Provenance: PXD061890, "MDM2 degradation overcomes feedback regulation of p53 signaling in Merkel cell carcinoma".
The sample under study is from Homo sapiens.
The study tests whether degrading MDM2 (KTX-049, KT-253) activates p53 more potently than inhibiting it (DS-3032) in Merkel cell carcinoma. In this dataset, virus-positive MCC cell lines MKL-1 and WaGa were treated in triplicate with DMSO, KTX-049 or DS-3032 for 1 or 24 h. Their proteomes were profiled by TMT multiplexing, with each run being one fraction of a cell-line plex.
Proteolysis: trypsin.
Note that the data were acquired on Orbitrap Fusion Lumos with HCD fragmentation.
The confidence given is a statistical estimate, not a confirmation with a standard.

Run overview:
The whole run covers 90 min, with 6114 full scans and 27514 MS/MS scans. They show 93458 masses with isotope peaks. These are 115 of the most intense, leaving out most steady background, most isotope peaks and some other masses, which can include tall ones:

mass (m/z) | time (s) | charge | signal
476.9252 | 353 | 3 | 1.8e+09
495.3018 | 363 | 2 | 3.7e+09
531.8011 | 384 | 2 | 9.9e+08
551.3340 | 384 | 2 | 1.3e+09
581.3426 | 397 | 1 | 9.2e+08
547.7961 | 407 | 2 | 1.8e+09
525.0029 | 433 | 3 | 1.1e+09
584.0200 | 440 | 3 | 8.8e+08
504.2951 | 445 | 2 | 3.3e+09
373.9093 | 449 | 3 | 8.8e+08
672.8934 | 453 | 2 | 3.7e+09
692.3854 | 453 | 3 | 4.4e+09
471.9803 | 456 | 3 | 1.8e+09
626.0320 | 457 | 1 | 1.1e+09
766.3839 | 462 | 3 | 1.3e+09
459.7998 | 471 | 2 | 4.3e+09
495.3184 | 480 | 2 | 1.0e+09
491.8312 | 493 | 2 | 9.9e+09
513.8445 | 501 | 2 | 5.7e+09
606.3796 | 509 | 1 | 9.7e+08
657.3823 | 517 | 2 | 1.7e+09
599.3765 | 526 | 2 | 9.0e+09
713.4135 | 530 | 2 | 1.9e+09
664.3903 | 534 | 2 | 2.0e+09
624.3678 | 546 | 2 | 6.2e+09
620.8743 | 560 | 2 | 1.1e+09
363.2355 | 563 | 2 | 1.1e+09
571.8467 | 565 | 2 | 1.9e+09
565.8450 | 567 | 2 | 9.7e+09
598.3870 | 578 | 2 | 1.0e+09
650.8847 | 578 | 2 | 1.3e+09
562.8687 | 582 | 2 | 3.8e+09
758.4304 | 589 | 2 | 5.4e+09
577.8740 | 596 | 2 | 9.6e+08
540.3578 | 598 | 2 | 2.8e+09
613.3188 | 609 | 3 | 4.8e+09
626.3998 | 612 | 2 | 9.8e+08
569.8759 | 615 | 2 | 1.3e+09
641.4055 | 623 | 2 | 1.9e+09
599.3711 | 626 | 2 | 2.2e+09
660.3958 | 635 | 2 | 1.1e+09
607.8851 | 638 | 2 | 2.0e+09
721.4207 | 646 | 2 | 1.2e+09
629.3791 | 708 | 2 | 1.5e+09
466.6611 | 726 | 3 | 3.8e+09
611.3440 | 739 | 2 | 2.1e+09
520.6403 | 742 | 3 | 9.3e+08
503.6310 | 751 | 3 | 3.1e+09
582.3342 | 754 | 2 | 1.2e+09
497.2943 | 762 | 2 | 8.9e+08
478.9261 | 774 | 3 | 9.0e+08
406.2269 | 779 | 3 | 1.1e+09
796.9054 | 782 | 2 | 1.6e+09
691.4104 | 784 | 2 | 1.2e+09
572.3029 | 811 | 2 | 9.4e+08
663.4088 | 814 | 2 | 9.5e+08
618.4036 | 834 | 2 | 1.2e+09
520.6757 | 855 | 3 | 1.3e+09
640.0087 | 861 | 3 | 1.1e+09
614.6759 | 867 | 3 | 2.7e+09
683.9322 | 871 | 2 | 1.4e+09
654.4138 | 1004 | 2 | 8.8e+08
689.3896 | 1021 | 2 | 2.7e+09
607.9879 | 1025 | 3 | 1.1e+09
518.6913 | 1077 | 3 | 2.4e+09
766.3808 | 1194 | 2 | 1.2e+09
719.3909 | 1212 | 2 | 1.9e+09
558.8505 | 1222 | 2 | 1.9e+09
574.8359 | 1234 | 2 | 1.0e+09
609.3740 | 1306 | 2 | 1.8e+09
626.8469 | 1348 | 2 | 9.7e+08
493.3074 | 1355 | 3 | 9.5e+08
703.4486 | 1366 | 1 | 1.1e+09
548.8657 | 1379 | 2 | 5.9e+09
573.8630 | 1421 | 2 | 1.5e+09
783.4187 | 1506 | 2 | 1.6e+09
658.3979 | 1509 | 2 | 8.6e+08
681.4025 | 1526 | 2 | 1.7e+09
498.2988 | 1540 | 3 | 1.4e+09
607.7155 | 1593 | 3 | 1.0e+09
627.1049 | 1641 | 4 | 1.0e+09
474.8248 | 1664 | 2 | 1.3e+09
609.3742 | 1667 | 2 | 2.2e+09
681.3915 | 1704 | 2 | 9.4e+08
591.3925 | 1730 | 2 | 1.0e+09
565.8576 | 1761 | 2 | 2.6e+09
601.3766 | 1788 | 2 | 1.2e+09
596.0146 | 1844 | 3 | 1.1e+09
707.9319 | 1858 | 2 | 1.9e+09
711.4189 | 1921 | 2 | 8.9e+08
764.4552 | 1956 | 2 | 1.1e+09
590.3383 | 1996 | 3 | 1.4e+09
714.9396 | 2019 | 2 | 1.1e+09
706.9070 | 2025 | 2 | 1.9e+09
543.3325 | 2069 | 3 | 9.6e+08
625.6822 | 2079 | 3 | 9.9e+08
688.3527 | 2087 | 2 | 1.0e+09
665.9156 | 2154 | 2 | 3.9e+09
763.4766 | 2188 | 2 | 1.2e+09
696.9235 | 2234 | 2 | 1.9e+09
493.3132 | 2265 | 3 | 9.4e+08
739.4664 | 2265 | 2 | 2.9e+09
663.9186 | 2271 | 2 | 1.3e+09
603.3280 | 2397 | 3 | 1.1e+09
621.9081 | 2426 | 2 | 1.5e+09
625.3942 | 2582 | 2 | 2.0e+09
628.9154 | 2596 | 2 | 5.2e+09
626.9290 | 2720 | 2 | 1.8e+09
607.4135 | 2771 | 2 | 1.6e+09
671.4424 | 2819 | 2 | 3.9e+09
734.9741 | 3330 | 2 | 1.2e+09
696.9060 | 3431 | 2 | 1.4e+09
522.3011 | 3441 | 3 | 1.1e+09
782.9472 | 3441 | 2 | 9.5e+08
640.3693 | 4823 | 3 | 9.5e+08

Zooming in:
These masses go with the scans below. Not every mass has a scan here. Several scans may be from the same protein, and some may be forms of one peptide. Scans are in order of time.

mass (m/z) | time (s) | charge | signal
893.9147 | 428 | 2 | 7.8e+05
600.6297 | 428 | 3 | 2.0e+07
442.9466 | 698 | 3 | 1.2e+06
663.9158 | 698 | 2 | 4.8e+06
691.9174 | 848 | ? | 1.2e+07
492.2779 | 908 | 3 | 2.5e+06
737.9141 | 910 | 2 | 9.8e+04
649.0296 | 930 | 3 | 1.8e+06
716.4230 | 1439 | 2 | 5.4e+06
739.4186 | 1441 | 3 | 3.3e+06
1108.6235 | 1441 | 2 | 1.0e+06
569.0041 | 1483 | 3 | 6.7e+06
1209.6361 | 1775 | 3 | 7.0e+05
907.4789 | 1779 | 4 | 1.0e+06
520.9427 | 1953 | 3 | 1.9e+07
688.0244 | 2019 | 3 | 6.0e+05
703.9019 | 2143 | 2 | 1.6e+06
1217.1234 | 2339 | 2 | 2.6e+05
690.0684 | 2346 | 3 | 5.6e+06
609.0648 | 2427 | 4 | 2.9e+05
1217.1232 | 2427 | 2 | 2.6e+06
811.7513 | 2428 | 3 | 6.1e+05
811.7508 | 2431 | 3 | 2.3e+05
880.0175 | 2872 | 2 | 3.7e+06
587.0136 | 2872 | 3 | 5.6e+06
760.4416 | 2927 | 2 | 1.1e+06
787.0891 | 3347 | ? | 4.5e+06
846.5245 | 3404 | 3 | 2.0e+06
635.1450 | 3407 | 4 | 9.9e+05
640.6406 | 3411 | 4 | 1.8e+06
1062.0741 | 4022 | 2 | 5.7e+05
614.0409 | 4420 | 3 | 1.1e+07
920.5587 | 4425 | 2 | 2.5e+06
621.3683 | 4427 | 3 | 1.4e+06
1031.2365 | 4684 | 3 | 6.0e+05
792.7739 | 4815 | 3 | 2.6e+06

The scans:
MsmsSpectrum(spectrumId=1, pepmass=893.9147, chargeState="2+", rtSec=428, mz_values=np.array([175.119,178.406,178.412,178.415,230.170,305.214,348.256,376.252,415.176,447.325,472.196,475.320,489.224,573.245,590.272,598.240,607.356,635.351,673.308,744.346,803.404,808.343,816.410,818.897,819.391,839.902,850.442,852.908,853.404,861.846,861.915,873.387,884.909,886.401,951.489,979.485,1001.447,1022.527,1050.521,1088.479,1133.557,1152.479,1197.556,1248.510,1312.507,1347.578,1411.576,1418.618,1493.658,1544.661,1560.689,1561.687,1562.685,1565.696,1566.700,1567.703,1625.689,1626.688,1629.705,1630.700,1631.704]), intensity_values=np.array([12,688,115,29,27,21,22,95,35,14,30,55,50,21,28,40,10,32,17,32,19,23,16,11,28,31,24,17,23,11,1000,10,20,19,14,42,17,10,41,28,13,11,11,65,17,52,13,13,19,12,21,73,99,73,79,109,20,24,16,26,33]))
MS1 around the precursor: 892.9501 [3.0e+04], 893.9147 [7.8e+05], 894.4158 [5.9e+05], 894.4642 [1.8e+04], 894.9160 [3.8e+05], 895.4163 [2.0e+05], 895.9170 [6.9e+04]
Likeliest peptide: [+304.2071]-AVC[+57.0215]SQEAM[+15.9949]TGPC[+57.0215]R
Chance of being right: 0.99
Protein: Amyloid beta precursor like protein 2 (APLP2, Q06481)
Labelled peaks: 175.12 (y1); 305.21 (cleaved tag); 348.26 (a1); 376.25 (b1); 415.18 (y3-NH3); 447.33 (a2); 472.20 (y4-NH3); 475.32 (b2); 489.22 (y4); 573.25 (y5-NH3); 590.27 (y5); 607.36 (a3); 635.35 (b3); 673.31 (y6-CH4SO); 744.35 (y7-CH4SO); 808.34 (y7); 850.44 (b5); 861.92 (precursor-CH4SO²⁺); 873.39 (y8-CH4SO); 884.91 (precursor-H2O²⁺); 951.49 (a6); 979.49 (b6); 1001.45 (y9-CH4SO); 1022.53 (a7); 1050.52 (b7); 1088.48 (y10-CH4SO); 1133.56 (b8-CH4SO); 1152.48 (y10); 1197.56 (b8); 1248.51 (y11-CH4SO); 1312.51 (y11); 1347.58 (y12-CH4SO); 1411.58 (y12)

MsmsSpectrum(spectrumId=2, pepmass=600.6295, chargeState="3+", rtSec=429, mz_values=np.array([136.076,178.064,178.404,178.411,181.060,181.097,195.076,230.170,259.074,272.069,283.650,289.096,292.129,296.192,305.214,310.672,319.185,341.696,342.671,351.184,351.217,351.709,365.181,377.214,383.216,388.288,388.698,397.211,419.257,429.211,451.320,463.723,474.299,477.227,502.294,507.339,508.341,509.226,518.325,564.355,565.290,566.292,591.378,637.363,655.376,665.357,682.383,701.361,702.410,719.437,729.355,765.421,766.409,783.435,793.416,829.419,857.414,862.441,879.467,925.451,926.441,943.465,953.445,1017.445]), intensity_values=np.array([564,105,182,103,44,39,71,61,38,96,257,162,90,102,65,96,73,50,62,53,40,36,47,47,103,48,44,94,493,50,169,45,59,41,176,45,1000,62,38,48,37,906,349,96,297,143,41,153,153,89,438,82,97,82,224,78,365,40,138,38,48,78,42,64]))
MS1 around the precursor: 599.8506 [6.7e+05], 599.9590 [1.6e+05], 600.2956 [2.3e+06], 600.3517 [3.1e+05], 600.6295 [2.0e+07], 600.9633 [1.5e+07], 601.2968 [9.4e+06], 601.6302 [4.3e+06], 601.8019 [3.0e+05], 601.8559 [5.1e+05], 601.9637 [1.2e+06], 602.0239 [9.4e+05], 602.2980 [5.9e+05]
Likeliest peptide: [+304.2071]-NM[+15.9949]YQC[+57.0215]QM[+15.9949]GK[+304.2071]
Chance of being right: 0.99
Protein: DNA-directed RNA polymerase I subunit RPA2 (POLR1B, Q9H9Y6)
Labelled peaks: 136.08 (immonium Y); 289.10 (int QC[+57.0215]); 292.13 (int YQ); 305.21 (cleaved tag); 419.26 (b1); 451.32 (y1); 463.72 (y5-NH3²⁺); 502.29 (b2-CH4SO); 508.34 (y2); 566.29 (b2); 591.38 (y3-CH4SO); 637.36 (y3-H2O); 655.38 (y3); 665.36 (b3-CH4SO); 701.36 (a3); 719.44 (y4-CH4SO); 729.36 (b3); 765.42 (y4-H2O); 766.41 (y4-NH3); 783.44 (y4); 793.42 (b4-CH4SO); 829.42 (a4); 857.41 (b4); 879.47 (y5-CH4SO); 926.44 (y5-NH3); 943.47 (y5); 953.45 (b5-CH4SO); 1017.45 (b5)

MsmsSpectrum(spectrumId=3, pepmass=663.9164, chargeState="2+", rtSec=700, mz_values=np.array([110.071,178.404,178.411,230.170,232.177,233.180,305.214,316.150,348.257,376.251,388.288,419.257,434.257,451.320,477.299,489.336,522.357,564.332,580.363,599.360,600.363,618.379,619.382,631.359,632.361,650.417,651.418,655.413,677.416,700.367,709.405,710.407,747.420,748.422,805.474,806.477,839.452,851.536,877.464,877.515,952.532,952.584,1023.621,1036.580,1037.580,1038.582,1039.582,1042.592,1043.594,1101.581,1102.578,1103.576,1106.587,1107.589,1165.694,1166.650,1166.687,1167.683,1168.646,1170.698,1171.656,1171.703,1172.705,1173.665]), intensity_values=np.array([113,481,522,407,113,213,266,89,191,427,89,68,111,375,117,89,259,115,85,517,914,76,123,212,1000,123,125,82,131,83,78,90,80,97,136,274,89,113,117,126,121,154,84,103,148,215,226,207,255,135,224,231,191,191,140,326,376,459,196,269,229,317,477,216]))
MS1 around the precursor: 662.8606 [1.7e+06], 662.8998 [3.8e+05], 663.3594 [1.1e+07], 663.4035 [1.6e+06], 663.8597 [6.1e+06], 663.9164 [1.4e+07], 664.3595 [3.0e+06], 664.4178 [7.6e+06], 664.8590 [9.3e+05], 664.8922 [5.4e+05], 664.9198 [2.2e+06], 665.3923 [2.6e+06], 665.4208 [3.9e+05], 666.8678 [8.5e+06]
Likeliest peptide: [+304.2071]-ATSLQAK[+304.2071]
Chance of being right: 0.85
Could also be: [+304.2071]-ATISQAK[+304.2071] (confidence 0.05)
The fragments do not clearly separate these candidates.
Protein: Terminal uridylyltransferase 4 (TUT4, Q5TAX3)
Labelled peaks (top candidate): 305.21 (cleaved tag); 348.26 (a1); 376.25 (b1); 451.32 (y1); 477.30 (b2); 522.36 (y2); 564.33 (b3); 650.42 (y3); 677.42 (b4); 805.47 (b5)

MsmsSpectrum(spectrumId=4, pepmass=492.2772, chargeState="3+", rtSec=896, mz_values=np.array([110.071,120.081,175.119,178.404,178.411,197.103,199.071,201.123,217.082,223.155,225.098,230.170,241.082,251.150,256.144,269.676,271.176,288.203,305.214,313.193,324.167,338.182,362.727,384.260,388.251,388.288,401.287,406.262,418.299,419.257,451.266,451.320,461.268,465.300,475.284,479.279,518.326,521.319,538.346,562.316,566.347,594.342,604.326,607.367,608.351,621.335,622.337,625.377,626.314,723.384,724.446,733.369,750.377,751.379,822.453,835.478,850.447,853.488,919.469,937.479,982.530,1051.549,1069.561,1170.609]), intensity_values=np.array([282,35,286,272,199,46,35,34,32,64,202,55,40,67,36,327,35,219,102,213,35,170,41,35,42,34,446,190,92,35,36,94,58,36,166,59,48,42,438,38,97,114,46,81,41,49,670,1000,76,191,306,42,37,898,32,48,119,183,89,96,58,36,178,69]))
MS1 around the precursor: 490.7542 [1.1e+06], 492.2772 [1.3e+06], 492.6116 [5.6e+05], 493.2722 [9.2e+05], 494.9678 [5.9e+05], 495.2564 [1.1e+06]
Likeliest peptide: [+304.2071]-TSEEVSHILR
Chance of being right: 0.99
Protein: D-2-hydroxyglutarate dehydrogenase, mitochondrial (D2HGDH, Q8N465)
Labelled peaks: 110.07 (immonium H); 175.12 (y1); 197.10 (int SH-CO); 199.07 (int SE-H2O); 217.08 (int SE); 223.16 (int HI-CO); 225.10 (int SH); 251.15 (int HI); 269.68 (y4²⁺); 271.18 (y2-NH3); 288.20 (y2); 305.21 (cleaved tag); 313.19 (y5²⁺); 324.17 (int VSH); 338.18 (int SHI); 362.73 (y6²⁺); 384.26 (y3-NH3); 401.29 (y3); 406.26 (b1); 451.27 (int SHIL); 465.30 (a2); 475.28 (b2-H2O); 521.32 (y4-NH3); 538.35 (y4); 594.34 (a3); 604.33 (b3-H2O); 607.37 (y5-H2O); 608.35 (y5-NH3); 622.34 (b3); 625.38 (y5); 723.38 (a4); 724.45 (y6); 733.37 (b4-H2O); 751.38 (b4); 822.45 (a5); 835.48 (y7-H2O); 850.45 (b5); 853.49 (y7); 919.47 (b6-H2O); 937.48 (b6); 982.53 (y8); 1051.55 (y9-H2O); 1069.56 (y9)

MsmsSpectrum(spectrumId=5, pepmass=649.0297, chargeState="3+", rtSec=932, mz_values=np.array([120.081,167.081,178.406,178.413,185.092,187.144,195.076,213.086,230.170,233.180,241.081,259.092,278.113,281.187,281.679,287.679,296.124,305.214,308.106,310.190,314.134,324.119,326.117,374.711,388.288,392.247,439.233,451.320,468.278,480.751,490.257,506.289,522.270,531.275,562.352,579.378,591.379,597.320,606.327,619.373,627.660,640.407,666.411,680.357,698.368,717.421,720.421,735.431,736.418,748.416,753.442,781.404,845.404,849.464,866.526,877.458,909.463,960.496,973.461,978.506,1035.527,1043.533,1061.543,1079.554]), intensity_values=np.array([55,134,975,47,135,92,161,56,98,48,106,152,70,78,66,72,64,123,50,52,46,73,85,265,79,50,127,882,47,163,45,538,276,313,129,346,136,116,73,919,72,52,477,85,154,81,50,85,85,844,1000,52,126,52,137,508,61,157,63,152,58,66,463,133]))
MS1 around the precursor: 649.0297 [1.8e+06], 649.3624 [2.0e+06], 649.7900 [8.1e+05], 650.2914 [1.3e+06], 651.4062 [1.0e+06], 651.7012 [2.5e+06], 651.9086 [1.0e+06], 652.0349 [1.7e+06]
Likeliest peptide: [+304.2071]-SNIEETTISSQK[+304.2071]
Chance of being right: 0.99
Protein: Alpha-internexin (INA, Q16352)
Labelled peaks: 241.08 (int EE-H2O); 259.09 (int EE); 281.68 (y2-NH3²⁺); 305.21 (cleaved tag); 392.25 (b1); 451.32 (y1); 506.29 (b2); 562.35 (y2-NH3); 579.38 (y2); 591.38 (a3); 619.37 (b3); 666.41 (y3); 720.42 (a4); 735.43 (y4-H2O); 736.42 (y4-NH3); 748.42 (b4); 753.44 (y4); 849.46 (a5); 866.53 (y5); 877.46 (b5); 960.50 (b6-H2O); 978.51 (b6); 1061.54 (b7-H2O); 1079.55 (b7)

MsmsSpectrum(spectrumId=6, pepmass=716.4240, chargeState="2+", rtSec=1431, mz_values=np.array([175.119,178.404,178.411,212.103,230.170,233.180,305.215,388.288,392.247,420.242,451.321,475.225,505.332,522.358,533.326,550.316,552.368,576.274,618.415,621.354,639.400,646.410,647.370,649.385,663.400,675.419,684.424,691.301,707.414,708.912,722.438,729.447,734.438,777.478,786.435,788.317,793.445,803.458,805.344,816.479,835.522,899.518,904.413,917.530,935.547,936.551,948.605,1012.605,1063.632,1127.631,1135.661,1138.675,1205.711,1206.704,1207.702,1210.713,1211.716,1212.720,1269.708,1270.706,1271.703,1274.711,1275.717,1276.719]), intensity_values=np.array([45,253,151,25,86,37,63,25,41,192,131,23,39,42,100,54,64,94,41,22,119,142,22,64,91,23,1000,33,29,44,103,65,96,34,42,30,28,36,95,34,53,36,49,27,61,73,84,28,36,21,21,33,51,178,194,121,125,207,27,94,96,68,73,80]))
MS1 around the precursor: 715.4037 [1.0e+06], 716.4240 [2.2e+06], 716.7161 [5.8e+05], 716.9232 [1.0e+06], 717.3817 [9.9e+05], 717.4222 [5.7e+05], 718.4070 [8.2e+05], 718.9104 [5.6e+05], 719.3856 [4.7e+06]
Likeliest peptide: [+304.2071]-DLLM[+15.9949]STK[+304.2071]
Chance of being right: 0.99
Protein: Neurobeachin (NBEA, Q8NFP9)
Labelled peaks: 305.22 (cleaved tag); 392.25 (a1); 420.24 (b1); 451.32 (y1); 505.33 (a2); 533.33 (b2); 552.37 (y2); 618.42 (a3); 639.40 (y3); 646.41 (b3); 684.42 (precursor-CH4SO²⁺); 707.41 (precursor-H2O²⁺); 722.44 (y4-CH4SO); 729.45 (b4-CH4SO); 786.44 (y4); 793.45 (b4); 816.48 (b5-CH4SO); 835.52 (y5-CH4SO); 899.52 (y5); 917.53 (b6-CH4SO); 948.61 (y6-CH4SO); 1012.61 (y6)

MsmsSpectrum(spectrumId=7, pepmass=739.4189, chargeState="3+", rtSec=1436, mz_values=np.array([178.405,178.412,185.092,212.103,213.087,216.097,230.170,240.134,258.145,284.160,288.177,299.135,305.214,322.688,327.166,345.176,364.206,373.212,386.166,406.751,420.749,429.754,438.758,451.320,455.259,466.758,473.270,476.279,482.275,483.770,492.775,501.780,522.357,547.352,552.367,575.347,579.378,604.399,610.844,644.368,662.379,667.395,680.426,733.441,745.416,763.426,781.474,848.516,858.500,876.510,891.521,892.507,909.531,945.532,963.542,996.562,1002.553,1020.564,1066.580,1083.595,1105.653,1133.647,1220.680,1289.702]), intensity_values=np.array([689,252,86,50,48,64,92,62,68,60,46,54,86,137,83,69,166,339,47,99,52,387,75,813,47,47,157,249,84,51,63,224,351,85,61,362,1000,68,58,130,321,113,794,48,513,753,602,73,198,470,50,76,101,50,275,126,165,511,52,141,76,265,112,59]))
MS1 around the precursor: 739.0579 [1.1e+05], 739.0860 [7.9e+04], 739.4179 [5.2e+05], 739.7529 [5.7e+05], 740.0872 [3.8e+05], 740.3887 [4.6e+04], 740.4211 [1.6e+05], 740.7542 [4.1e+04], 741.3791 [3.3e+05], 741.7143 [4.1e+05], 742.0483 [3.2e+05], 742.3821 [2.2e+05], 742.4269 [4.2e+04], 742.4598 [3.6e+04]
Likeliest peptide: [+304.2071]-GNVSTISGLSSQTTGAK[+304.2071]
Chance of being right: 0.99
Protein: Neurobeachin (NBEA, Q8NFP9)
Labelled peaks: 216.10 (int SQ); 240.13 (int ISG-H2O); 258.15 (int ISG); 305.21 (cleaved tag); 345.18 (int SGLS); 451.32 (y1); 476.28 (b2); 522.36 (y2); 547.35 (a3); 575.35 (b3); 579.38 (y3); 644.37 (b4-H2O); 662.38 (b4); 680.43 (y4); 745.42 (b5-H2O); 763.43 (b5); 781.47 (y5); 848.52 (a6); 858.50 (b6-H2O); 876.51 (b6); 891.52 (y6-H2O); 892.51 (y6-NH3); 909.53 (y6); 945.53 (b7-H2O); 963.54 (b7); 996.56 (y7); 1002.55 (b8-H2O); 1020.56 (b8); 1083.60 (y8); 1105.65 (a9); 1133.65 (b9); 1220.68 (b10); 1289.70 (b11-H2O)

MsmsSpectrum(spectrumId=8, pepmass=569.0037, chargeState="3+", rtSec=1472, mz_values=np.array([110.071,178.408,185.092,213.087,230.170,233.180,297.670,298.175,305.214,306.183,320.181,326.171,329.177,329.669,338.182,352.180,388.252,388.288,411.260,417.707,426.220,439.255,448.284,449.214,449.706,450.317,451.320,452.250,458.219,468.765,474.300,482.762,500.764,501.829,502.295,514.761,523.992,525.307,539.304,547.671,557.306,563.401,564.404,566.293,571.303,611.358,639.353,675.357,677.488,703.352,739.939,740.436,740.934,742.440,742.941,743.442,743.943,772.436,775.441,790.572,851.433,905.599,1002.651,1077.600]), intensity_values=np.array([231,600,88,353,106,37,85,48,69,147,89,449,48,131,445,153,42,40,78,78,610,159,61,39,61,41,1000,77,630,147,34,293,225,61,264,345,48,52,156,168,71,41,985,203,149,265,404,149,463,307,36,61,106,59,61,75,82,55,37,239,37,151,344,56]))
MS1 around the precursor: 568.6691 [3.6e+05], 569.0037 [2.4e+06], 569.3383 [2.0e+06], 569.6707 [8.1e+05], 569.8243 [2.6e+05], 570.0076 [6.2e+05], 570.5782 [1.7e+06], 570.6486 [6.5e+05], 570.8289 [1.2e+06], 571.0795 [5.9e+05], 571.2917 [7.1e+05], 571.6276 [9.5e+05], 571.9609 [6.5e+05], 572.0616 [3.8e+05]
Likeliest peptide: [+304.2071]-M[+15.9949]NHPDLLIK[+304.2071]
Chance of being right: 0.99
Protein: Terminal uridylyltransferase 4 (TUT4, Q5TAX3)
Labelled peaks: 110.07 (immonium H); 185.09 (int PD-CO); 213.09 (int PD); 305.21 (cleaved tag); 326.17 (int PDL); 352.18 (b3²⁺); 439.26 (int PDLL); 449.21 (b5-H2O²⁺); 449.71 (b5-NH3²⁺); 451.32 (y1); 452.25 (b1); 458.22 (b5²⁺); 501.83 (y6²⁺); 502.30 (b2-CH4SO); 514.76 (b6²⁺); 547.67 (precursor-CH4SO³⁺); 564.40 (y2); 566.29 (b2); 571.30 (b7²⁺); 639.35 (b3-CH4SO); 675.36 (a3); 677.49 (y3); 703.35 (b3); 790.57 (y4); 851.43 (b5-CH4SO); 905.60 (y5); 1002.65 (y6); 1077.60 (b7-CH4SO)

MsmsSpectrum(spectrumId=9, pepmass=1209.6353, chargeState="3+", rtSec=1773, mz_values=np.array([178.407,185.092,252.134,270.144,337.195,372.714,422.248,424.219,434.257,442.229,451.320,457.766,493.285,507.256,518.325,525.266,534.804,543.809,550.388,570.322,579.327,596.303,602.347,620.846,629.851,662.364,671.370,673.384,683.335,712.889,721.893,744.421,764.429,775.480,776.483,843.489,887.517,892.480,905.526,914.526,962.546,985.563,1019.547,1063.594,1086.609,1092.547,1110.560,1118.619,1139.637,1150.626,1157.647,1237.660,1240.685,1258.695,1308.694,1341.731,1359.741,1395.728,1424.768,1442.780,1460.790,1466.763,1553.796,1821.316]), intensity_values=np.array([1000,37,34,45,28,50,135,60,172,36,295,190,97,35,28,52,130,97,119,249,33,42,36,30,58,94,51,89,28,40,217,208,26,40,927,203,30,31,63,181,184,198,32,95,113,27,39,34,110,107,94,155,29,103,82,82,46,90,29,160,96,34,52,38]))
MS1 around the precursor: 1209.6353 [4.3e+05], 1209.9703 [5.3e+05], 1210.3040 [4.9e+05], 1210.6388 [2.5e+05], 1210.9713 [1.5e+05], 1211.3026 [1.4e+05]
Likeliest peptide: [+304.2071]-EPAAAVAATATTTPATATTASASASSTGEPEVK[+304.2071]
Chance of being right: 0.99
Protein: Forkhead box protein K1 (FOXK1, P85037)
Labelled peaks: 252.13 (int TPA-H2O); 270.14 (int TPA); 434.26 (b1); 442.23 (int PATAT); 451.32 (y1); 550.39 (y2); 602.35 (b3); 673.38 (b4); 744.42 (b5); 776.48 (y4); 843.49 (b6); 887.52 (y5-H2O); 905.53 (y5); 914.53 (b7); 962.55 (y6); 985.56 (b8); 1063.59 (y7); 1086.61 (b9); 1139.64 (b10-H2O); 1150.63 (y8); 1157.65 (b10); 1237.66 (y9); 1240.69 (b11-H2O); 1258.70 (b11); 1308.69 (y10); 1341.73 (b12-H2O); 1359.74 (b12); 1395.73 (y11); 1442.78 (b13-H2O); 1460.79 (b13); 1466.76 (y12); 1553.80 (y13)

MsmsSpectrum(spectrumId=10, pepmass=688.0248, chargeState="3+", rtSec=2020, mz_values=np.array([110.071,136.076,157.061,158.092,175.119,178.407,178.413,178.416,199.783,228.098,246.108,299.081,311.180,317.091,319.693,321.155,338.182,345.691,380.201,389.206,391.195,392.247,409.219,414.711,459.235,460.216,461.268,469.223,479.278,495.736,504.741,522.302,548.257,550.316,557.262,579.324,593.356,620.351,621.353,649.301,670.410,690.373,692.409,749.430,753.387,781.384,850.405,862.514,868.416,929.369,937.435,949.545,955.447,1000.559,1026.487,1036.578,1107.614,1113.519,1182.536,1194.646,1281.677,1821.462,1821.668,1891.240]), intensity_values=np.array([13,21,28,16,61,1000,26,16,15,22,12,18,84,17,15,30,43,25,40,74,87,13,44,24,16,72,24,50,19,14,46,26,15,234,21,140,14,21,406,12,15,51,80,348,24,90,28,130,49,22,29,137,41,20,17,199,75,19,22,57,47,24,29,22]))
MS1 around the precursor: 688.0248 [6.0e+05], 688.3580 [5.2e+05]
Likeliest peptide: [+304.2071]-SSAAC[+57.0215]SSASSLGLGLAYR
Chance of being right: 0.99
Protein: Alpha-internexin (INA, Q16352)
Labelled peaks: 136.08 (immonium Y); 158.09 (y1-NH3); 175.12 (y1); 228.10 (int SSA-H2O); 246.11 (int SSA); 321.16 (y2-NH3); 338.18 (y2); 392.25 (b1); 409.22 (y3); 461.27 (b2-H2O); 479.28 (b2); 522.30 (y4); 550.32 (b3); 579.32 (y5); 593.36 (a4); 621.35 (b4); 692.41 (y6); 749.43 (y7); 753.39 (a5); 781.38 (b5); 850.41 (b6-H2O); 862.51 (y8); 868.42 (b6); 937.44 (b7-H2O); 949.55 (y9); 955.45 (b7); 1026.49 (b8); 1036.58 (y10); 1107.61 (y11); 1113.52 (b9); 1182.54 (b10-H2O); 1194.65 (y12); 1281.68 (y13)

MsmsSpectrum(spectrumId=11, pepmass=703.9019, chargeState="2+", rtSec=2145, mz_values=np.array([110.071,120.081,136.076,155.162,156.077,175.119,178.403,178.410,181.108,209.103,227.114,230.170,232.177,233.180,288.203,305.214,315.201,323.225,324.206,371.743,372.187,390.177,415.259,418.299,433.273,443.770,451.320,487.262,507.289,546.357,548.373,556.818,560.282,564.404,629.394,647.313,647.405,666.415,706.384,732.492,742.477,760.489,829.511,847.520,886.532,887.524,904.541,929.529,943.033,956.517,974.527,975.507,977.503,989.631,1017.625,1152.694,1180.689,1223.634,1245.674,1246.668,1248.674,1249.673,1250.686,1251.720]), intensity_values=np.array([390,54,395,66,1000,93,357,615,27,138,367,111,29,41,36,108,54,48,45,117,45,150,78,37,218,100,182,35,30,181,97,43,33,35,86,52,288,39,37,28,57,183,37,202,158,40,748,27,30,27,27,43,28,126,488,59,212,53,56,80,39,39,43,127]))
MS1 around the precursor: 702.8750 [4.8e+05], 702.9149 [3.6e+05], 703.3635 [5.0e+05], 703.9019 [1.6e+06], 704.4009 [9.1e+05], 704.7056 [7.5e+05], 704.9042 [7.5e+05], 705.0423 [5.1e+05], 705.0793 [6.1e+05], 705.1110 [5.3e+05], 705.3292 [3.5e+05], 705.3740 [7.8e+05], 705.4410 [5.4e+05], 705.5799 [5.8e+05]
Likeliest peptide: [+304.2071]-QLTLSGIYAH
Chance of being right: 0.99
Protein: Forkhead box protein K1 (FOXK1, P85037)
Labelled peaks: 110.07 (immonium H); 136.08 (immonium Y); 156.08 (y1); 209.10 (y2-H2O); 227.11 (y2); 305.21 (cleaved tag); 390.18 (y3); 433.27 (b1); 546.36 (b2); 560.28 (y5); 629.39 (b3-H2O); 647.31 (y6); 647.41 (b3); 732.49 (a4); 742.48 (b4-H2O); 760.49 (b4); 829.51 (b5-H2O); 847.52 (b5); 886.53 (b6-H2O); 887.52 (b6-NH3); 904.54 (b6); 956.52 (y9-H2O); 974.53 (y9); 989.63 (a7); 1017.63 (b7); 1152.69 (a8); 1180.69 (b8); 1251.72 (b9)

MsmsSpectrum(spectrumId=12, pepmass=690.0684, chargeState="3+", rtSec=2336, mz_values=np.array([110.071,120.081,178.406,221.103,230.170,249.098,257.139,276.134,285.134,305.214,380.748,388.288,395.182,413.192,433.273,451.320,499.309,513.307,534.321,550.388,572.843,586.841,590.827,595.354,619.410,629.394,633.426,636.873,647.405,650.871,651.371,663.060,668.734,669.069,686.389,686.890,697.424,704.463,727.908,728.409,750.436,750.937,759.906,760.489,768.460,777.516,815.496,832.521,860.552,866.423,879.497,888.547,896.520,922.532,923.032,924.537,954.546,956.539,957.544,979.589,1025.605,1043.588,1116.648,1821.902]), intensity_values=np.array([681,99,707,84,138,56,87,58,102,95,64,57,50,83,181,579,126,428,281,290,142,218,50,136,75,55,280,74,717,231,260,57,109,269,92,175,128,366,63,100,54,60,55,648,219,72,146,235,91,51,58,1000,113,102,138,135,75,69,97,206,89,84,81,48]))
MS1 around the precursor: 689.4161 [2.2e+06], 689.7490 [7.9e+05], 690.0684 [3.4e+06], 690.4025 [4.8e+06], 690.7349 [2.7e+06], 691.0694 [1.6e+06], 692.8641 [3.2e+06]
Likeliest peptide: [+304.2071]-QTLIQHFQAM[+15.9949]VK[+304.2071]
Chance of being right: 0.99
Protein: Amyloid beta precursor like protein 2 (APLP2, Q06481)
Labelled peaks: 110.07 (immonium H); 120.08 (immonium F); 257.14 (int HF-CO); 276.13 (int FQ); 285.13 (int HF); 305.21 (cleaved tag); 413.19 (int QHF); 433.27 (b1); 451.32 (y1); 513.31 (b6²⁺); 534.32 (b2); 550.39 (y2); 586.84 (b7²⁺); 590.83 (y7²⁺); 619.41 (a3); 629.39 (b3-H2O); 633.43 (y3-CH4SO); 647.41 (b3); 650.87 (b8²⁺); 651.37 (b8²⁺ 13C); 668.73 (precursor-CH4SO³⁺); 686.39 (b9²⁺); 697.42 (y3); 704.46 (y4-CH4SO); 759.91 (b10²⁺); 760.49 (b4); 768.46 (y4); 832.52 (y5-CH4SO); 860.55 (a5); 879.50 (y5-NH3); 888.55 (b5); 896.52 (y5); 979.59 (y6-CH4SO); 1025.61 (b6); 1043.59 (y6); 1116.65 (y7-CH4SO)

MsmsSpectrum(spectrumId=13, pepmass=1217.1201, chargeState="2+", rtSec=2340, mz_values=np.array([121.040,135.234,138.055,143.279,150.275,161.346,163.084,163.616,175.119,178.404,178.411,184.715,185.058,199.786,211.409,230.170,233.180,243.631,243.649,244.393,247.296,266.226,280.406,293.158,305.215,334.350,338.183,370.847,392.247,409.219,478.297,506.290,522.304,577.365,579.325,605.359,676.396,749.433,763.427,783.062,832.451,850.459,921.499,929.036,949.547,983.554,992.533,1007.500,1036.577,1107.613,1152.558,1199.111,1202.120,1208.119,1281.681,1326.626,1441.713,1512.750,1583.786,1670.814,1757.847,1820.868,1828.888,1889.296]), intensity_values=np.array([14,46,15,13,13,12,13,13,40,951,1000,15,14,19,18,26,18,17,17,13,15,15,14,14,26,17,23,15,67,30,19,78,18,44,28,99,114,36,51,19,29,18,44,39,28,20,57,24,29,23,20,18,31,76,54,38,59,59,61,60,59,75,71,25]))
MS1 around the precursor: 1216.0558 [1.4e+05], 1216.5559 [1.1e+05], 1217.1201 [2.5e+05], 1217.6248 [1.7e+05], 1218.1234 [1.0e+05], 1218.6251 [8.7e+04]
Compared with scan 10, this peptide measures about 371.17 Da heavier. Recurring here: that scan's y3, y4, y5, y7, y9, y10, y11 and y13. Shifted by that mass: scan 10's b2 to 850.46 (b6 here), b3 to 921.50 (b7 here), b4 to 992.53 (b8 here), b5 to 1152.56 (b9 here), b7 to 1326.63 (b11 here).
Likeliest peptide: [+304.2071]-SNVASSAAC[+57.0215]SSASSLGLGLAYR
Chance of being right: 0.99
Protein: Alpha-internexin (INA, Q16352)
Labelled peaks: 175.12 (y1); 305.22 (cleaved tag); 338.18 (y2); 392.25 (b1); 409.22 (y3); 478.30 (a2); 506.29 (b2); 522.30 (y4); 577.37 (a3); 579.33 (y5); 605.36 (b3); 676.40 (b4); 749.43 (y7); 763.43 (b5); 832.45 (b6-H2O); 850.46 (b6); 921.50 (b7); 949.55 (y9); 992.53 (b8); 1036.58 (y10); 1107.61 (y11); 1152.56 (b9); 1208.12 (precursor-H2O²⁺); 1281.68 (y13); 1326.63 (b11); 1441.71 (y14); 1512.75 (y15); 1583.79 (y16); 1670.81 (y17); 1757.85 (y18); 1828.89 (y19)

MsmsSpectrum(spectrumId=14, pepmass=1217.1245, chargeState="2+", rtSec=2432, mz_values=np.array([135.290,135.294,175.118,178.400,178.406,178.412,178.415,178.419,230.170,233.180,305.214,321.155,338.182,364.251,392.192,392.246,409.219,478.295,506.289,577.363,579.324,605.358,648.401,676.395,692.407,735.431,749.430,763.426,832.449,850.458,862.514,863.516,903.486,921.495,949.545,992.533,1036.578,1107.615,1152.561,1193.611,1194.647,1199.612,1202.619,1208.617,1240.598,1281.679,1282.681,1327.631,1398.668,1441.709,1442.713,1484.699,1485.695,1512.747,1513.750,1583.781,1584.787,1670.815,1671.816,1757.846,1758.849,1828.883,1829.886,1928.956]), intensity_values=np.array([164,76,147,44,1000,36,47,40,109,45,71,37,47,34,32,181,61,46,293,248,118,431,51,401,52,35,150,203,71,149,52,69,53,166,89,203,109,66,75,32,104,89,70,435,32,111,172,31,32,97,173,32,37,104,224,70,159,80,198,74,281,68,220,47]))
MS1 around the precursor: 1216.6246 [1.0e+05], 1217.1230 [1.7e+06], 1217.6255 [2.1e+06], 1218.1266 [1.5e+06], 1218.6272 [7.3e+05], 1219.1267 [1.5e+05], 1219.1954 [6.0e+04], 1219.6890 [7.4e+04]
Same precursor as scan 13, but 2 min later. Recurring here: scan 13's y11, y13, y14, y15, y16, y17, y18 and y19.
Likeliest peptide: [+304.2071]-SNVASSAAC[+57.0215]SSASSLGLGLAYR
Chance of being right: 0.99
Protein: Alpha-internexin (INA, Q16352)
Labelled peaks: 175.12 (y1); 305.21 (cleaved tag); 321.16 (y2-NH3); 338.18 (y2); 364.25 (a1); 392.19 (y3-NH3); 392.25 (b1); 409.22 (y3); 478.30 (a2); 506.29 (b2); 577.36 (a3); 579.32 (y5); 605.36 (b3); 648.40 (a4); 676.40 (b4); 692.41 (y6); 735.43 (a5); 749.43 (y7); 763.43 (b5); 832.45 (b6-H2O); 850.46 (b6); 862.51 (y8); 903.49 (b7-H2O); 921.50 (b7); 949.55 (y9); 992.53 (b8); 1036.58 (y10); 1107.62 (y11); 1152.56 (b9); 1194.65 (y12); 1208.62 (precursor-NH3²⁺); 1281.68 (y13); 1282.68 (y13 13C); 1441.71 (y14); 1484.70 (b13); 1485.70 (b13 13C); 1512.75 (y15); 1583.78 (y16); 1670.82 (y17); 1757.85 (y18); 1828.88 (y19)

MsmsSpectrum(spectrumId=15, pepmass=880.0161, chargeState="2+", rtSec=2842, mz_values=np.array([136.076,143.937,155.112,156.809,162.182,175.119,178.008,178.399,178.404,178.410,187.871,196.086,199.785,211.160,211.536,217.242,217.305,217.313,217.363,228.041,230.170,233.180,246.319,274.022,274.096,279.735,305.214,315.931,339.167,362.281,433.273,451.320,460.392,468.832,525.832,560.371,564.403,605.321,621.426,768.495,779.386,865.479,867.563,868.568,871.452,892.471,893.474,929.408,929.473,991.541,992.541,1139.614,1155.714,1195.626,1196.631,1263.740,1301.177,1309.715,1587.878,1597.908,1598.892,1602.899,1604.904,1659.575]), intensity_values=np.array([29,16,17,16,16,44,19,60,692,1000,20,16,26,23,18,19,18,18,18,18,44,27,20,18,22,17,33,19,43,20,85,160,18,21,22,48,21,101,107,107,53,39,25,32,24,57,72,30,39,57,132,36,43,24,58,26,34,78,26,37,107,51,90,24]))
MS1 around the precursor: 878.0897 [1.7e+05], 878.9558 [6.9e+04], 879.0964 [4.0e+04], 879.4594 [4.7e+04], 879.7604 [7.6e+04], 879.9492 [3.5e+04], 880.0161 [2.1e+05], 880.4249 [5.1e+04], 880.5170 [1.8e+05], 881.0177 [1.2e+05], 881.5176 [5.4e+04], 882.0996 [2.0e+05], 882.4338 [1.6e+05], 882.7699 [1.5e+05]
Likeliest peptide: [+304.2071]-QGDSSLVFGIK[+304.2071]
Chance of being right: 0.99
Protein: DNA-directed RNA polymerase I subunit RPA2 (POLR1B, Q9H9Y6)
Labelled peaks: 305.21 (cleaved tag); 433.27 (b1); 451.32 (y1); 525.83 (y7-NH3²⁺); 564.40 (y2); 605.32 (b3); 621.43 (y3); 768.50 (y4); 779.39 (b5); 867.56 (y5); 892.47 (b6); 991.54 (b7); 1195.63 (b9)

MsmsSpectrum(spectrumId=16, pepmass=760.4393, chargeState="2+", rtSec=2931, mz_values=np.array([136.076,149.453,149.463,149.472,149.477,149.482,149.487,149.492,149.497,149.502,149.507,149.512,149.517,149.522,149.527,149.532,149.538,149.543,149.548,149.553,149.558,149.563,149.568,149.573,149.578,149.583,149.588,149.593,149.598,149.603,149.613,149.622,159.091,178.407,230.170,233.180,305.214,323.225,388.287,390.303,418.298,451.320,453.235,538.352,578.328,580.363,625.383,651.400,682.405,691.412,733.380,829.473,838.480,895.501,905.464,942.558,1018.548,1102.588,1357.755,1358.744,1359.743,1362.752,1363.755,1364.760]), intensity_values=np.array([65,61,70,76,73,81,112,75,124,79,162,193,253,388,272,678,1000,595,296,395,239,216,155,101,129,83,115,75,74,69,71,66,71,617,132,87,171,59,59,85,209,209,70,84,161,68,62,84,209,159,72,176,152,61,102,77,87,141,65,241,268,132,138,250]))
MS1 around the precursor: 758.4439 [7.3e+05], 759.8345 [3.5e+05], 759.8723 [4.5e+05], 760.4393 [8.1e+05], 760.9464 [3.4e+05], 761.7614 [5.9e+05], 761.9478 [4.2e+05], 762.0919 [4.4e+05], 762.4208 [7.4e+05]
Likeliest peptide: [+304.2071]-LC[+57.0215]LFGSSK[+304.2071]
Chance of being right: 0.90
Protein: Terminal uridylyltransferase 4 (TUT4, Q5TAX3)
Labelled peaks: 305.21 (cleaved tag); 390.30 (a1); 418.30 (b1); 451.32 (y1); 538.35 (y2); 578.33 (b2); 625.38 (y3); 682.41 (y4); 691.41 (b3); 829.47 (y5); 838.48 (b4); 895.50 (b5); 942.56 (y6); 1102.59 (y7)

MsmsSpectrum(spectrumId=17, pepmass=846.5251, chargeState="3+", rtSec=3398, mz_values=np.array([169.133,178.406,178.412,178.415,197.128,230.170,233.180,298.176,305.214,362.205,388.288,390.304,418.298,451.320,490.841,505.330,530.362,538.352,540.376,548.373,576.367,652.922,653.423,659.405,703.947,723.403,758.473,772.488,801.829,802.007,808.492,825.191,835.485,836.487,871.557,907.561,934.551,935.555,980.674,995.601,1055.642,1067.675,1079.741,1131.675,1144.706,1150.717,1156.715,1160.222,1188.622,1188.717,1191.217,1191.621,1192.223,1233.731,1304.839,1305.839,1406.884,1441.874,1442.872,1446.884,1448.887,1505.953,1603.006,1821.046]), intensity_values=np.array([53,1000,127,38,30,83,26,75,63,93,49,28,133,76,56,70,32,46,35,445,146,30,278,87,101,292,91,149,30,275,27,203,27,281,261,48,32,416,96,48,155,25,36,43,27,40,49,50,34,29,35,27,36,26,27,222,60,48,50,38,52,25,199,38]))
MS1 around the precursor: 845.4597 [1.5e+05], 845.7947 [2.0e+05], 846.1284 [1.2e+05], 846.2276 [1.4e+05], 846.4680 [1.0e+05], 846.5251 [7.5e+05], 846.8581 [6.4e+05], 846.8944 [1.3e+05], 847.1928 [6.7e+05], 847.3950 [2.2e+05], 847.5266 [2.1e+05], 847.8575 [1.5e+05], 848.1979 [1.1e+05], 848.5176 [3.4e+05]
Likeliest peptide: [+304.2071]-LSAM[+15.9949]LVPVTPEVK[+304.2071]PK[+304.2071]
Chance of being right: 0.99
Protein: High mobility group nucleosome-binding domain-containing protein 5 (HMGN5, P82970)
Labelled peaks: 169.13 (int VP-CO); 197.13 (int VP); 298.18 (int PVT); 305.21 (cleaved tag); 390.30 (a1); 418.30 (b1); 451.32 (y1); 490.84 (y3²⁺); 505.33 (b2); 530.36 (y2-H2O); 540.38 (y4²⁺); 548.37 (y2); 576.37 (b3); 653.42 (y6²⁺); 659.41 (b4-CH4SO); 703.95 (y7²⁺); 723.40 (b4); 758.47 (int PEVK[+304.2071]); 772.49 (b5-CH4SO); 802.01 (y9²⁺); 808.49 (a5); 825.19 (precursor-CH4SO³⁺); 836.49 (b5); 871.56 (b6-CH4SO); 907.56 (a6); 935.56 (b6); 980.67 (y3); 995.60 (b13²⁺); 1067.68 (b8-CH4SO); 1079.74 (y4); 1131.68 (b8); 1305.84 (y6); 1406.88 (y7); 1505.95 (y8); 1603.01 (y9)

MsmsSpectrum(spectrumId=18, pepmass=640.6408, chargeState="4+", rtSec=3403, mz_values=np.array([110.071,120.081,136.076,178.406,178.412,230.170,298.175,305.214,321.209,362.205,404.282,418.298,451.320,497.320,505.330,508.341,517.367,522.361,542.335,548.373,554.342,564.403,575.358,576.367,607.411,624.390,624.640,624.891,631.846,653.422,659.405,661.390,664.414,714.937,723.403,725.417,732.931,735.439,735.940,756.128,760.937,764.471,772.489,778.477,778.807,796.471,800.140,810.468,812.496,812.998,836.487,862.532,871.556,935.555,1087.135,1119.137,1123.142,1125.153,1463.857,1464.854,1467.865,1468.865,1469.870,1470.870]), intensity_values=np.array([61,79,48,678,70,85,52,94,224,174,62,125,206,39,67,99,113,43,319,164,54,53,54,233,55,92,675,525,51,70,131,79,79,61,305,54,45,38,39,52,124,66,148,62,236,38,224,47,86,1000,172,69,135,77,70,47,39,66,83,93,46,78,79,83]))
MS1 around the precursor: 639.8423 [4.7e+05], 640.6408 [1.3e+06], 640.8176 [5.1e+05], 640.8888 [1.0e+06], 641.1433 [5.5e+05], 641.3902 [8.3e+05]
Against scan 17, this peptide measures about 21.98 Da heavier. The peaks in common include that scan's b1, b2, b3, b4, b5, b6, y1 and y2. Moved by the same mass, divided by the ion's charge: scan 17's y6²⁺ to 664.41, y7²⁺ to 714.94, y9²⁺ to 813.00.
Likeliest peptide: [+304.2071]-LSAM[+15.9949]LVPVTPEVK[+304.2071]PK[+304.2071] plus a sodium ion in place of a proton (+21.982 Da), site not determined
Chance of being right: 0.90
Protein: High mobility group nucleosome-binding domain-containing protein 5 (HMGN5, P82970)
Labelled peaks: 298.18 (int PVT); 305.21 (cleaved tag); 418.30 (b1); 451.32 (y1); 505.33 (b2); 542.34 (y9³⁺); 548.37 (y2); 575.36 (y10³⁺); 576.37 (b3); 624.64 (precursor-CH4SO⁴⁺); 624.89 (precursor-CH4SO⁴⁺ 13C); 659.41 (b4-CH4SO); 664.41 (y6²⁺); 714.94 (y7²⁺); 723.40 (b4); 764.47 (y8²⁺); 772.49 (b5-CH4SO); 813.00 (y9²⁺); 836.49 (b5); 862.53 (y10²⁺); 871.56 (b6-CH4SO); 935.56 (b6)

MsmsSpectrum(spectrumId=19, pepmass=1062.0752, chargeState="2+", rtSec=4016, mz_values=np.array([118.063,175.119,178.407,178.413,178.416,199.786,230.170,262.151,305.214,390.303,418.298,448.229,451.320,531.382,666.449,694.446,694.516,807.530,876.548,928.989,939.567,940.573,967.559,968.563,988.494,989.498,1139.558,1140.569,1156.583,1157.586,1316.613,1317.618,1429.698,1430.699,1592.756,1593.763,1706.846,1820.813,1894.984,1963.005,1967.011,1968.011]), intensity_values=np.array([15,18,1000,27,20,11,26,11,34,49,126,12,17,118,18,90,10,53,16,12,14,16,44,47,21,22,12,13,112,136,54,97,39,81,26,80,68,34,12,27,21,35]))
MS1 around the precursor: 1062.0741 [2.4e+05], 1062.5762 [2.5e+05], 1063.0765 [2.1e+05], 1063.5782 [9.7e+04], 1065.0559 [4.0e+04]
Likeliest peptide: [+304.2071]-LLYLC[+57.0215]PAGGGAAVQWSR
Chance of being right: 0.99
Protein: Immunoglobulin superfamily containing leucine-rich repeat protein 2 (ISLR2, Q6UXK2)
Labelled peaks: 175.12 (y1); 262.15 (y2); 305.21 (cleaved tag); 390.30 (a1); 418.30 (b1); 448.23 (y3); 531.38 (b2); 666.45 (a3); 694.45 (b3); 807.53 (b4); 939.57 (a5); 940.57 (a5 13C); 967.56 (b5); 968.56 (b5 13C); 988.49 (y10); 989.50 (y10 13C); 1139.56 (y12-NH3); 1140.57 (y12-NH3 13C); 1156.58 (y12); 1157.59 (y12 13C); 1316.61 (y13); 1429.70 (y14); 1592.76 (y15)

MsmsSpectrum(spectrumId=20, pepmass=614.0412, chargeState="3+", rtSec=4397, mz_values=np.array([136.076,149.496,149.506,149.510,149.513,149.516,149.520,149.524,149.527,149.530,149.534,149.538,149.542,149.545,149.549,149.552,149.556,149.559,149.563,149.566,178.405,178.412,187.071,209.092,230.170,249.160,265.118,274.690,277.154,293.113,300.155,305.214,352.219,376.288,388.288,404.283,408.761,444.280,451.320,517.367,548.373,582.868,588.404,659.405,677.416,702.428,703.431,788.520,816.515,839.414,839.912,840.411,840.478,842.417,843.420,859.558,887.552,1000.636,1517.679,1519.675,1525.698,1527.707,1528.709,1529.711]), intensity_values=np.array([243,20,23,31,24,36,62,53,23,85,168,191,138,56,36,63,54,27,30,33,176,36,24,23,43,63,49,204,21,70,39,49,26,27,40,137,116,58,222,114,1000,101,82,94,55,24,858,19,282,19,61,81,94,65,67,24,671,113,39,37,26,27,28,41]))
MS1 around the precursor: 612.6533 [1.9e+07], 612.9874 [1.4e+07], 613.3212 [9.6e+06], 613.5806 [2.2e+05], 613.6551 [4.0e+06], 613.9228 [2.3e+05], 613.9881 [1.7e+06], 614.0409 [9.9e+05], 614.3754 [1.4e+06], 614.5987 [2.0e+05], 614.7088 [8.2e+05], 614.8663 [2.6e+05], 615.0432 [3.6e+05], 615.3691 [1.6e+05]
Likeliest peptide: [+304.2071]-VLADLAIYEPK[+304.2071]
Chance of being right: 0.99
Protein: Large ribosomal subunit protein bL20m (MRPL20, Q9BYC9)
Labelled peaks: 136.08 (immonium Y); 187.07 (int AD); 249.16 (int IY-CO); 265.12 (int YE-CO); 274.69 (y2²⁺); 277.15 (int IY); 293.11 (int YE); 300.16 (int LAD); 305.21 (cleaved tag); 376.29 (a1); 404.28 (b1); 451.32 (y1); 517.37 (b2); 548.37 (y2); 588.40 (b3); 659.41 (y3-H2O); 677.42 (y3); 703.43 (b4); 788.52 (a5); 816.52 (b5); 840.48 (y4); 859.56 (a6); 887.55 (b6); 1000.64 (b7)

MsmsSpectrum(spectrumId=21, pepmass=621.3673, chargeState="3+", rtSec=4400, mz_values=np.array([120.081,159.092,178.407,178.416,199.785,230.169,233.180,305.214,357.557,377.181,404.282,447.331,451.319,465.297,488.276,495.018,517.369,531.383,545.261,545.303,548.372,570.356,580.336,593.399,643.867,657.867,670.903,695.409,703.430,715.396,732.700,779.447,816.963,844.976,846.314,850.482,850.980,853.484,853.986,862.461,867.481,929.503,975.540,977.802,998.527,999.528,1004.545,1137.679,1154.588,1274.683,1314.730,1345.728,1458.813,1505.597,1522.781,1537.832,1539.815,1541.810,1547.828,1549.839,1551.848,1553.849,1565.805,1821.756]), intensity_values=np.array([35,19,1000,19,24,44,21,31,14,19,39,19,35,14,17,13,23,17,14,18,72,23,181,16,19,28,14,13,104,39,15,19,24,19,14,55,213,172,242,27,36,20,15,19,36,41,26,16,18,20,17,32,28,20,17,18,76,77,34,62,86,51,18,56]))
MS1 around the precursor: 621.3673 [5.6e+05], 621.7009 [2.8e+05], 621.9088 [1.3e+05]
Against scan 20, the neutral mass is about 21.98 Da heavier. Shared peaks include scan 20's b1, b2, b4, y1 and y2. Moved by the same mass: that scan's y4 to 862.46.
Likeliest peptide: [+304.2071]-VLADLAIYEPK[+304.2071] and a sodium ion in place of a proton (+21.982 Da), position not fixed by the fragments
Chance of being right: 0.90
Protein: Large ribosomal subunit protein bL20m (MRPL20, Q9BYC9)
Labelled peaks: 305.21 (cleaved tag); 404.28 (b1); 451.32 (y1); 488.28 (y5²⁺); 517.37 (b2); 548.37 (y2); 580.34 (y7²⁺); 703.43 (b4); 862.46 (y4); 975.54 (y5); 1274.68 (y8); 1314.73 (b9); 1345.73 (y9); 1458.81 (y10)

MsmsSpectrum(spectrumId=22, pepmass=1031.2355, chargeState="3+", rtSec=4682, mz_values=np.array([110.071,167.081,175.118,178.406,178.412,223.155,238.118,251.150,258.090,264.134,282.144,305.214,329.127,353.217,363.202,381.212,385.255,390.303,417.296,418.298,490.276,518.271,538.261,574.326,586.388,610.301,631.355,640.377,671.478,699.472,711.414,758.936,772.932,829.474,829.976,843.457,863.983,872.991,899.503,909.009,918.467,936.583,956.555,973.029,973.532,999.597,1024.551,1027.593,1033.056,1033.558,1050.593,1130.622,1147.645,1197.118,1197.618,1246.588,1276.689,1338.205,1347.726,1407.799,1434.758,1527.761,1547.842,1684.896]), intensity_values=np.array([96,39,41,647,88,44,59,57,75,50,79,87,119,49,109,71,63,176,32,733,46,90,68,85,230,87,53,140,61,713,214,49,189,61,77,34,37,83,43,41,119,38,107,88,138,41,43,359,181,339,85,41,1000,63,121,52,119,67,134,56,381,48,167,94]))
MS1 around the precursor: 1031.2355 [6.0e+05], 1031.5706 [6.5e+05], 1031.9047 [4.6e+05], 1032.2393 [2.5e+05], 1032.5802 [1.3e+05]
Likeliest peptide: [+304.2071]-LPALPC[+57.0215]APPSVHLSAEPPLEAPGTPLR
Chance of being right: 0.99
Protein: Immunoglobulin superfamily containing leucine-rich repeat protein 2 (ISLR2, Q6UXK2)
Labelled peaks: 110.07 (immonium H); 175.12 (y1); 223.16 (int HL-CO); 251.15 (int HL); 258.09 (int PC[+57.0215]); 264.13 (int PPS-H2O); 282.14 (int PPS); 305.21 (cleaved tag); 329.13 (int PC[+57.0215]A); 381.21 (int PPSV); 385.26 (y3); 390.30 (a1); 418.30 (b1); 518.27 (int PPSVH); 574.33 (y11²⁺); 586.39 (b3); 610.30 (int PALPC[+57.0215]A); 631.36 (int PPSVHL); 640.38 (y6); 671.48 (a4); 699.47 (b4); 711.41 (y7); 772.93 (b12²⁺); 829.47 (b13²⁺); 829.98 (b13²⁺ 13C); 863.98 (b14-H2O²⁺); 872.99 (b14²⁺); 899.50 (b15-H2O²⁺); 956.56 (b6); 973.03 (b16²⁺); 973.53 (b16²⁺ 13C); 999.60 (a7); 1024.55 (y20-NH3²⁺); 1027.59 (b7); 1033.06 (y20²⁺); 1033.56 (y10-NH3); 1050.59 (y10); 1130.62 (y11-NH3); 1147.65 (y11); 1197.12 (y23²⁺); 1197.62 (y23²⁺ 13C); 1276.69 (y12); 1347.73 (y13); 1407.80 (b11); 1434.76 (y14); 1547.84 (y15); 1684.90 (y16)

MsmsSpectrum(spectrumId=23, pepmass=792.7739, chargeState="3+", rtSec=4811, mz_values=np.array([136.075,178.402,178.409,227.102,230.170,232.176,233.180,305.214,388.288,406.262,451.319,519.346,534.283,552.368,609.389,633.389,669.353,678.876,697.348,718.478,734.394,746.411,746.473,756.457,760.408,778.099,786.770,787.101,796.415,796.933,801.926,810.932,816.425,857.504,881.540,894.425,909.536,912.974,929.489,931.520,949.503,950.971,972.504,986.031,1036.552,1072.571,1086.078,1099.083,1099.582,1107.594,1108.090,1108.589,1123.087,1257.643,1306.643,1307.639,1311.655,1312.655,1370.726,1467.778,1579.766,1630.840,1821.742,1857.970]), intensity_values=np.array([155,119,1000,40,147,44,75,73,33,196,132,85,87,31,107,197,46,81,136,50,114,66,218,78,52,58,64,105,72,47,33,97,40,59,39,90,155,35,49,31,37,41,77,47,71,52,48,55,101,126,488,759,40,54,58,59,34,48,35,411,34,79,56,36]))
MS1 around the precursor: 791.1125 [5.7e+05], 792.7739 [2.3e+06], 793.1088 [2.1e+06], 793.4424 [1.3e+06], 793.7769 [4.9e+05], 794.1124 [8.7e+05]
Likeliest peptide: [+304.2071]-TGLGLLQDSGLC[+57.0215]VVADK[+304.2071] and a sodium ion in place of a proton (+21.982 Da), position not fixed by the fragments
Chance of being right: 0.40
Could also be: other (confidence 0.60)
Protein: DNA-directed RNA polymerase I subunit RPA2 (POLR1B, Q9H9Y6), if the peptide is right
Labelled peaks: 305.21 (cleaved tag); 406.26 (b1); 451.32 (y1); 633.39 (b4); 718.48 (a5); 746.47 (b5); 786.77 (precursor-H2O³⁺); 787.10 (precursor-NH3³⁺); 857.50 (y5); 986.03 (y16²⁺); 1257.64 (y9-NH3); 1630.84 (y12)

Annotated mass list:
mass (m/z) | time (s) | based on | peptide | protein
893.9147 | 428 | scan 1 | [+304.2071]-AVC[+57.0215]SQEAM[+15.9949]TGPC[+57.0215]R | APLP2
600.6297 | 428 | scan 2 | [+304.2071]-NM[+15.9949]YQC[+57.0215]QM[+15.9949]GK[+304.2071] | POLR1B
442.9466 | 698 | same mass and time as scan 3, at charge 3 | [+304.2071]-ATSLQAK[+304.2071] | TUT4
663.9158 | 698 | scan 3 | [+304.2071]-ATSLQAK[+304.2071] | TUT4
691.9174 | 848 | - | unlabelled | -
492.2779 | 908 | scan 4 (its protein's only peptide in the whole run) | [+304.2071]-TSEEVSHILR | D2HGDH (rests on one peptide)
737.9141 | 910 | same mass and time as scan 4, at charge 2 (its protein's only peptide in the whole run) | [+304.2071]-TSEEVSHILR | D2HGDH (rests on one peptide)
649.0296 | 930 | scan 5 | [+304.2071]-SNIEETTISSQK[+304.2071] | INA
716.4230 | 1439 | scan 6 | [+304.2071]-DLLM[+15.9949]STK[+304.2071] | NBEA
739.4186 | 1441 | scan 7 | [+304.2071]-GNVSTISGLSSQTTGAK[+304.2071] | NBEA
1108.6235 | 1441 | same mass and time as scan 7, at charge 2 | [+304.2071]-GNVSTISGLSSQTTGAK[+304.2071] | NBEA
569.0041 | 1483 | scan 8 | [+304.2071]-M[+15.9949]NHPDLLIK[+304.2071] | TUT4
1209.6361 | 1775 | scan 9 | [+304.2071]-EPAAAVAATATTTPATATTASASASSTGEPEVK[+304.2071] | FOXK1
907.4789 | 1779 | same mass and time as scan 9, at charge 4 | [+304.2071]-EPAAAVAATATTTPATATTASASASSTGEPEVK[+304.2071] | FOXK1
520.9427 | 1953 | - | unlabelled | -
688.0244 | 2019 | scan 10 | [+304.2071]-SSAAC[+57.0215]SSASSLGLGLAYR | INA
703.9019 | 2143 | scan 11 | [+304.2071]-QLTLSGIYAH | FOXK1
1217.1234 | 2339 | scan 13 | [+304.2071]-SNVASSAAC[+57.0215]SSASSLGLGLAYR | INA
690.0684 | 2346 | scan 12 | [+304.2071]-QTLIQHFQAM[+15.9949]VK[+304.2071] | APLP2
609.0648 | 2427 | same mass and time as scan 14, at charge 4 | [+304.2071]-SNVASSAAC[+57.0215]SSASSLGLGLAYR | INA
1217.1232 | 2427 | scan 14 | [+304.2071]-SNVASSAAC[+57.0215]SSASSLGLGLAYR | INA
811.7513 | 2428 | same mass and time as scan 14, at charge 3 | [+304.2071]-SNVASSAAC[+57.0215]SSASSLGLGLAYR | INA
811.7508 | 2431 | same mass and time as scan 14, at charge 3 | [+304.2071]-SNVASSAAC[+57.0215]SSASSLGLGLAYR | INA
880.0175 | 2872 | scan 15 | [+304.2071]-QGDSSLVFGIK[+304.2071] | POLR1B
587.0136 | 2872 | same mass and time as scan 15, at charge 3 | [+304.2071]-QGDSSLVFGIK[+304.2071] | POLR1B
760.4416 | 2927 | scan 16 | [+304.2071]-LC[+57.0215]LFGSSK[+304.2071] | TUT4
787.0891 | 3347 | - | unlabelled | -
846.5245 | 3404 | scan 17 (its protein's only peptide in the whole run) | [+304.2071]-LSAM[+15.9949]LVPVTPEVK[+304.2071]PK[+304.2071] | HMGN5 (rests on one peptide)
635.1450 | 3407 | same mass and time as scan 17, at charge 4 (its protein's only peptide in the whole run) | [+304.2071]-LSAM[+15.9949]LVPVTPEVK[+304.2071]PK[+304.2071] | HMGN5 (rests on one peptide)
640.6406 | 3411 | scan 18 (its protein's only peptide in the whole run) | [+304.2071]-LSAM[+15.9949]LVPVTPEVK[+304.2071]PK[+304.2071] plus a sodium ion in place of a proton (+21.982 Da), site not determined | HMGN5 (rests on one peptide)
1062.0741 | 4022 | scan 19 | [+304.2071]-LLYLC[+57.0215]PAGGGAAVQWSR | ISLR2
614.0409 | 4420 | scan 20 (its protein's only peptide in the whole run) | [+304.2071]-VLADLAIYEPK[+304.2071] | MRPL20 (rests on one peptide)
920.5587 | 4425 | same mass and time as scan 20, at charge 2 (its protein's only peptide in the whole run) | [+304.2071]-VLADLAIYEPK[+304.2071] | MRPL20 (rests on one peptide)
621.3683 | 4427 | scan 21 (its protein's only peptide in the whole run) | [+304.2071]-VLADLAIYEPK[+304.2071] + a sodium ion in place of a proton (+21.982 Da) (site open) | MRPL20 (rests on one peptide)
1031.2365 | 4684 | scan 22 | [+304.2071]-LPALPC[+57.0215]APPSVHLSAEPPLEAPGTPLR | ISLR2
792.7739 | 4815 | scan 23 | [+304.2071]-TGLGLLQDSGLC[+57.0215]VVADK[+304.2071] and a sodium ion in place of a proton (+21.982 Da), position not fixed by the fragments (only a guess) | POLR1B, if the peptide is right

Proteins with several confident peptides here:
- Scans 1 and 12: 2 peptides of Amyloid beta precursor like protein 2 (APLP2, Q06481). These scans cover residues 308-320 and 428-439 of its 763 residues.
- Scans 2 and 15: 2 peptides of DNA-directed RNA polymerase I subunit RPA2 (POLR1B, Q9H9Y6). These scans cover residues 685-693 and 787-797 of its 1135 residues. Scan 23 may belong here too.
- Scans 3, 8 and 16: 3 peptides of Terminal uridylyltransferase 4 (TUT4, Q5TAX3). These scans cover residues 121-127, 423-431 and 993-1000 of its 1644 residues.
- Scans 5, 10, 13 and 14: 3 peptides of Alpha-internexin (INA, Q16352). These scans cover residues 46-67 and 487-498 of its 499 residues.
- Scans 6 and 7: 2 peptides of Neurobeachin (NBEA, Q8NFP9). These scans cover residues 979-995 and 1026-1032 of its 2946 residues.
- Scans 9 and 11: 2 peptides of Forkhead box protein K1 (FOXK1, P85037). These scans cover residues 325-334 and 671-703 of its 733 residues.
- Scans 19 and 22: 2 peptides of Immunoglobulin superfamily containing leucine-rich repeat protein 2 (ISLR2, Q6UXK2). These scans cover residues 225-251 and 529-545 of its 745 residues.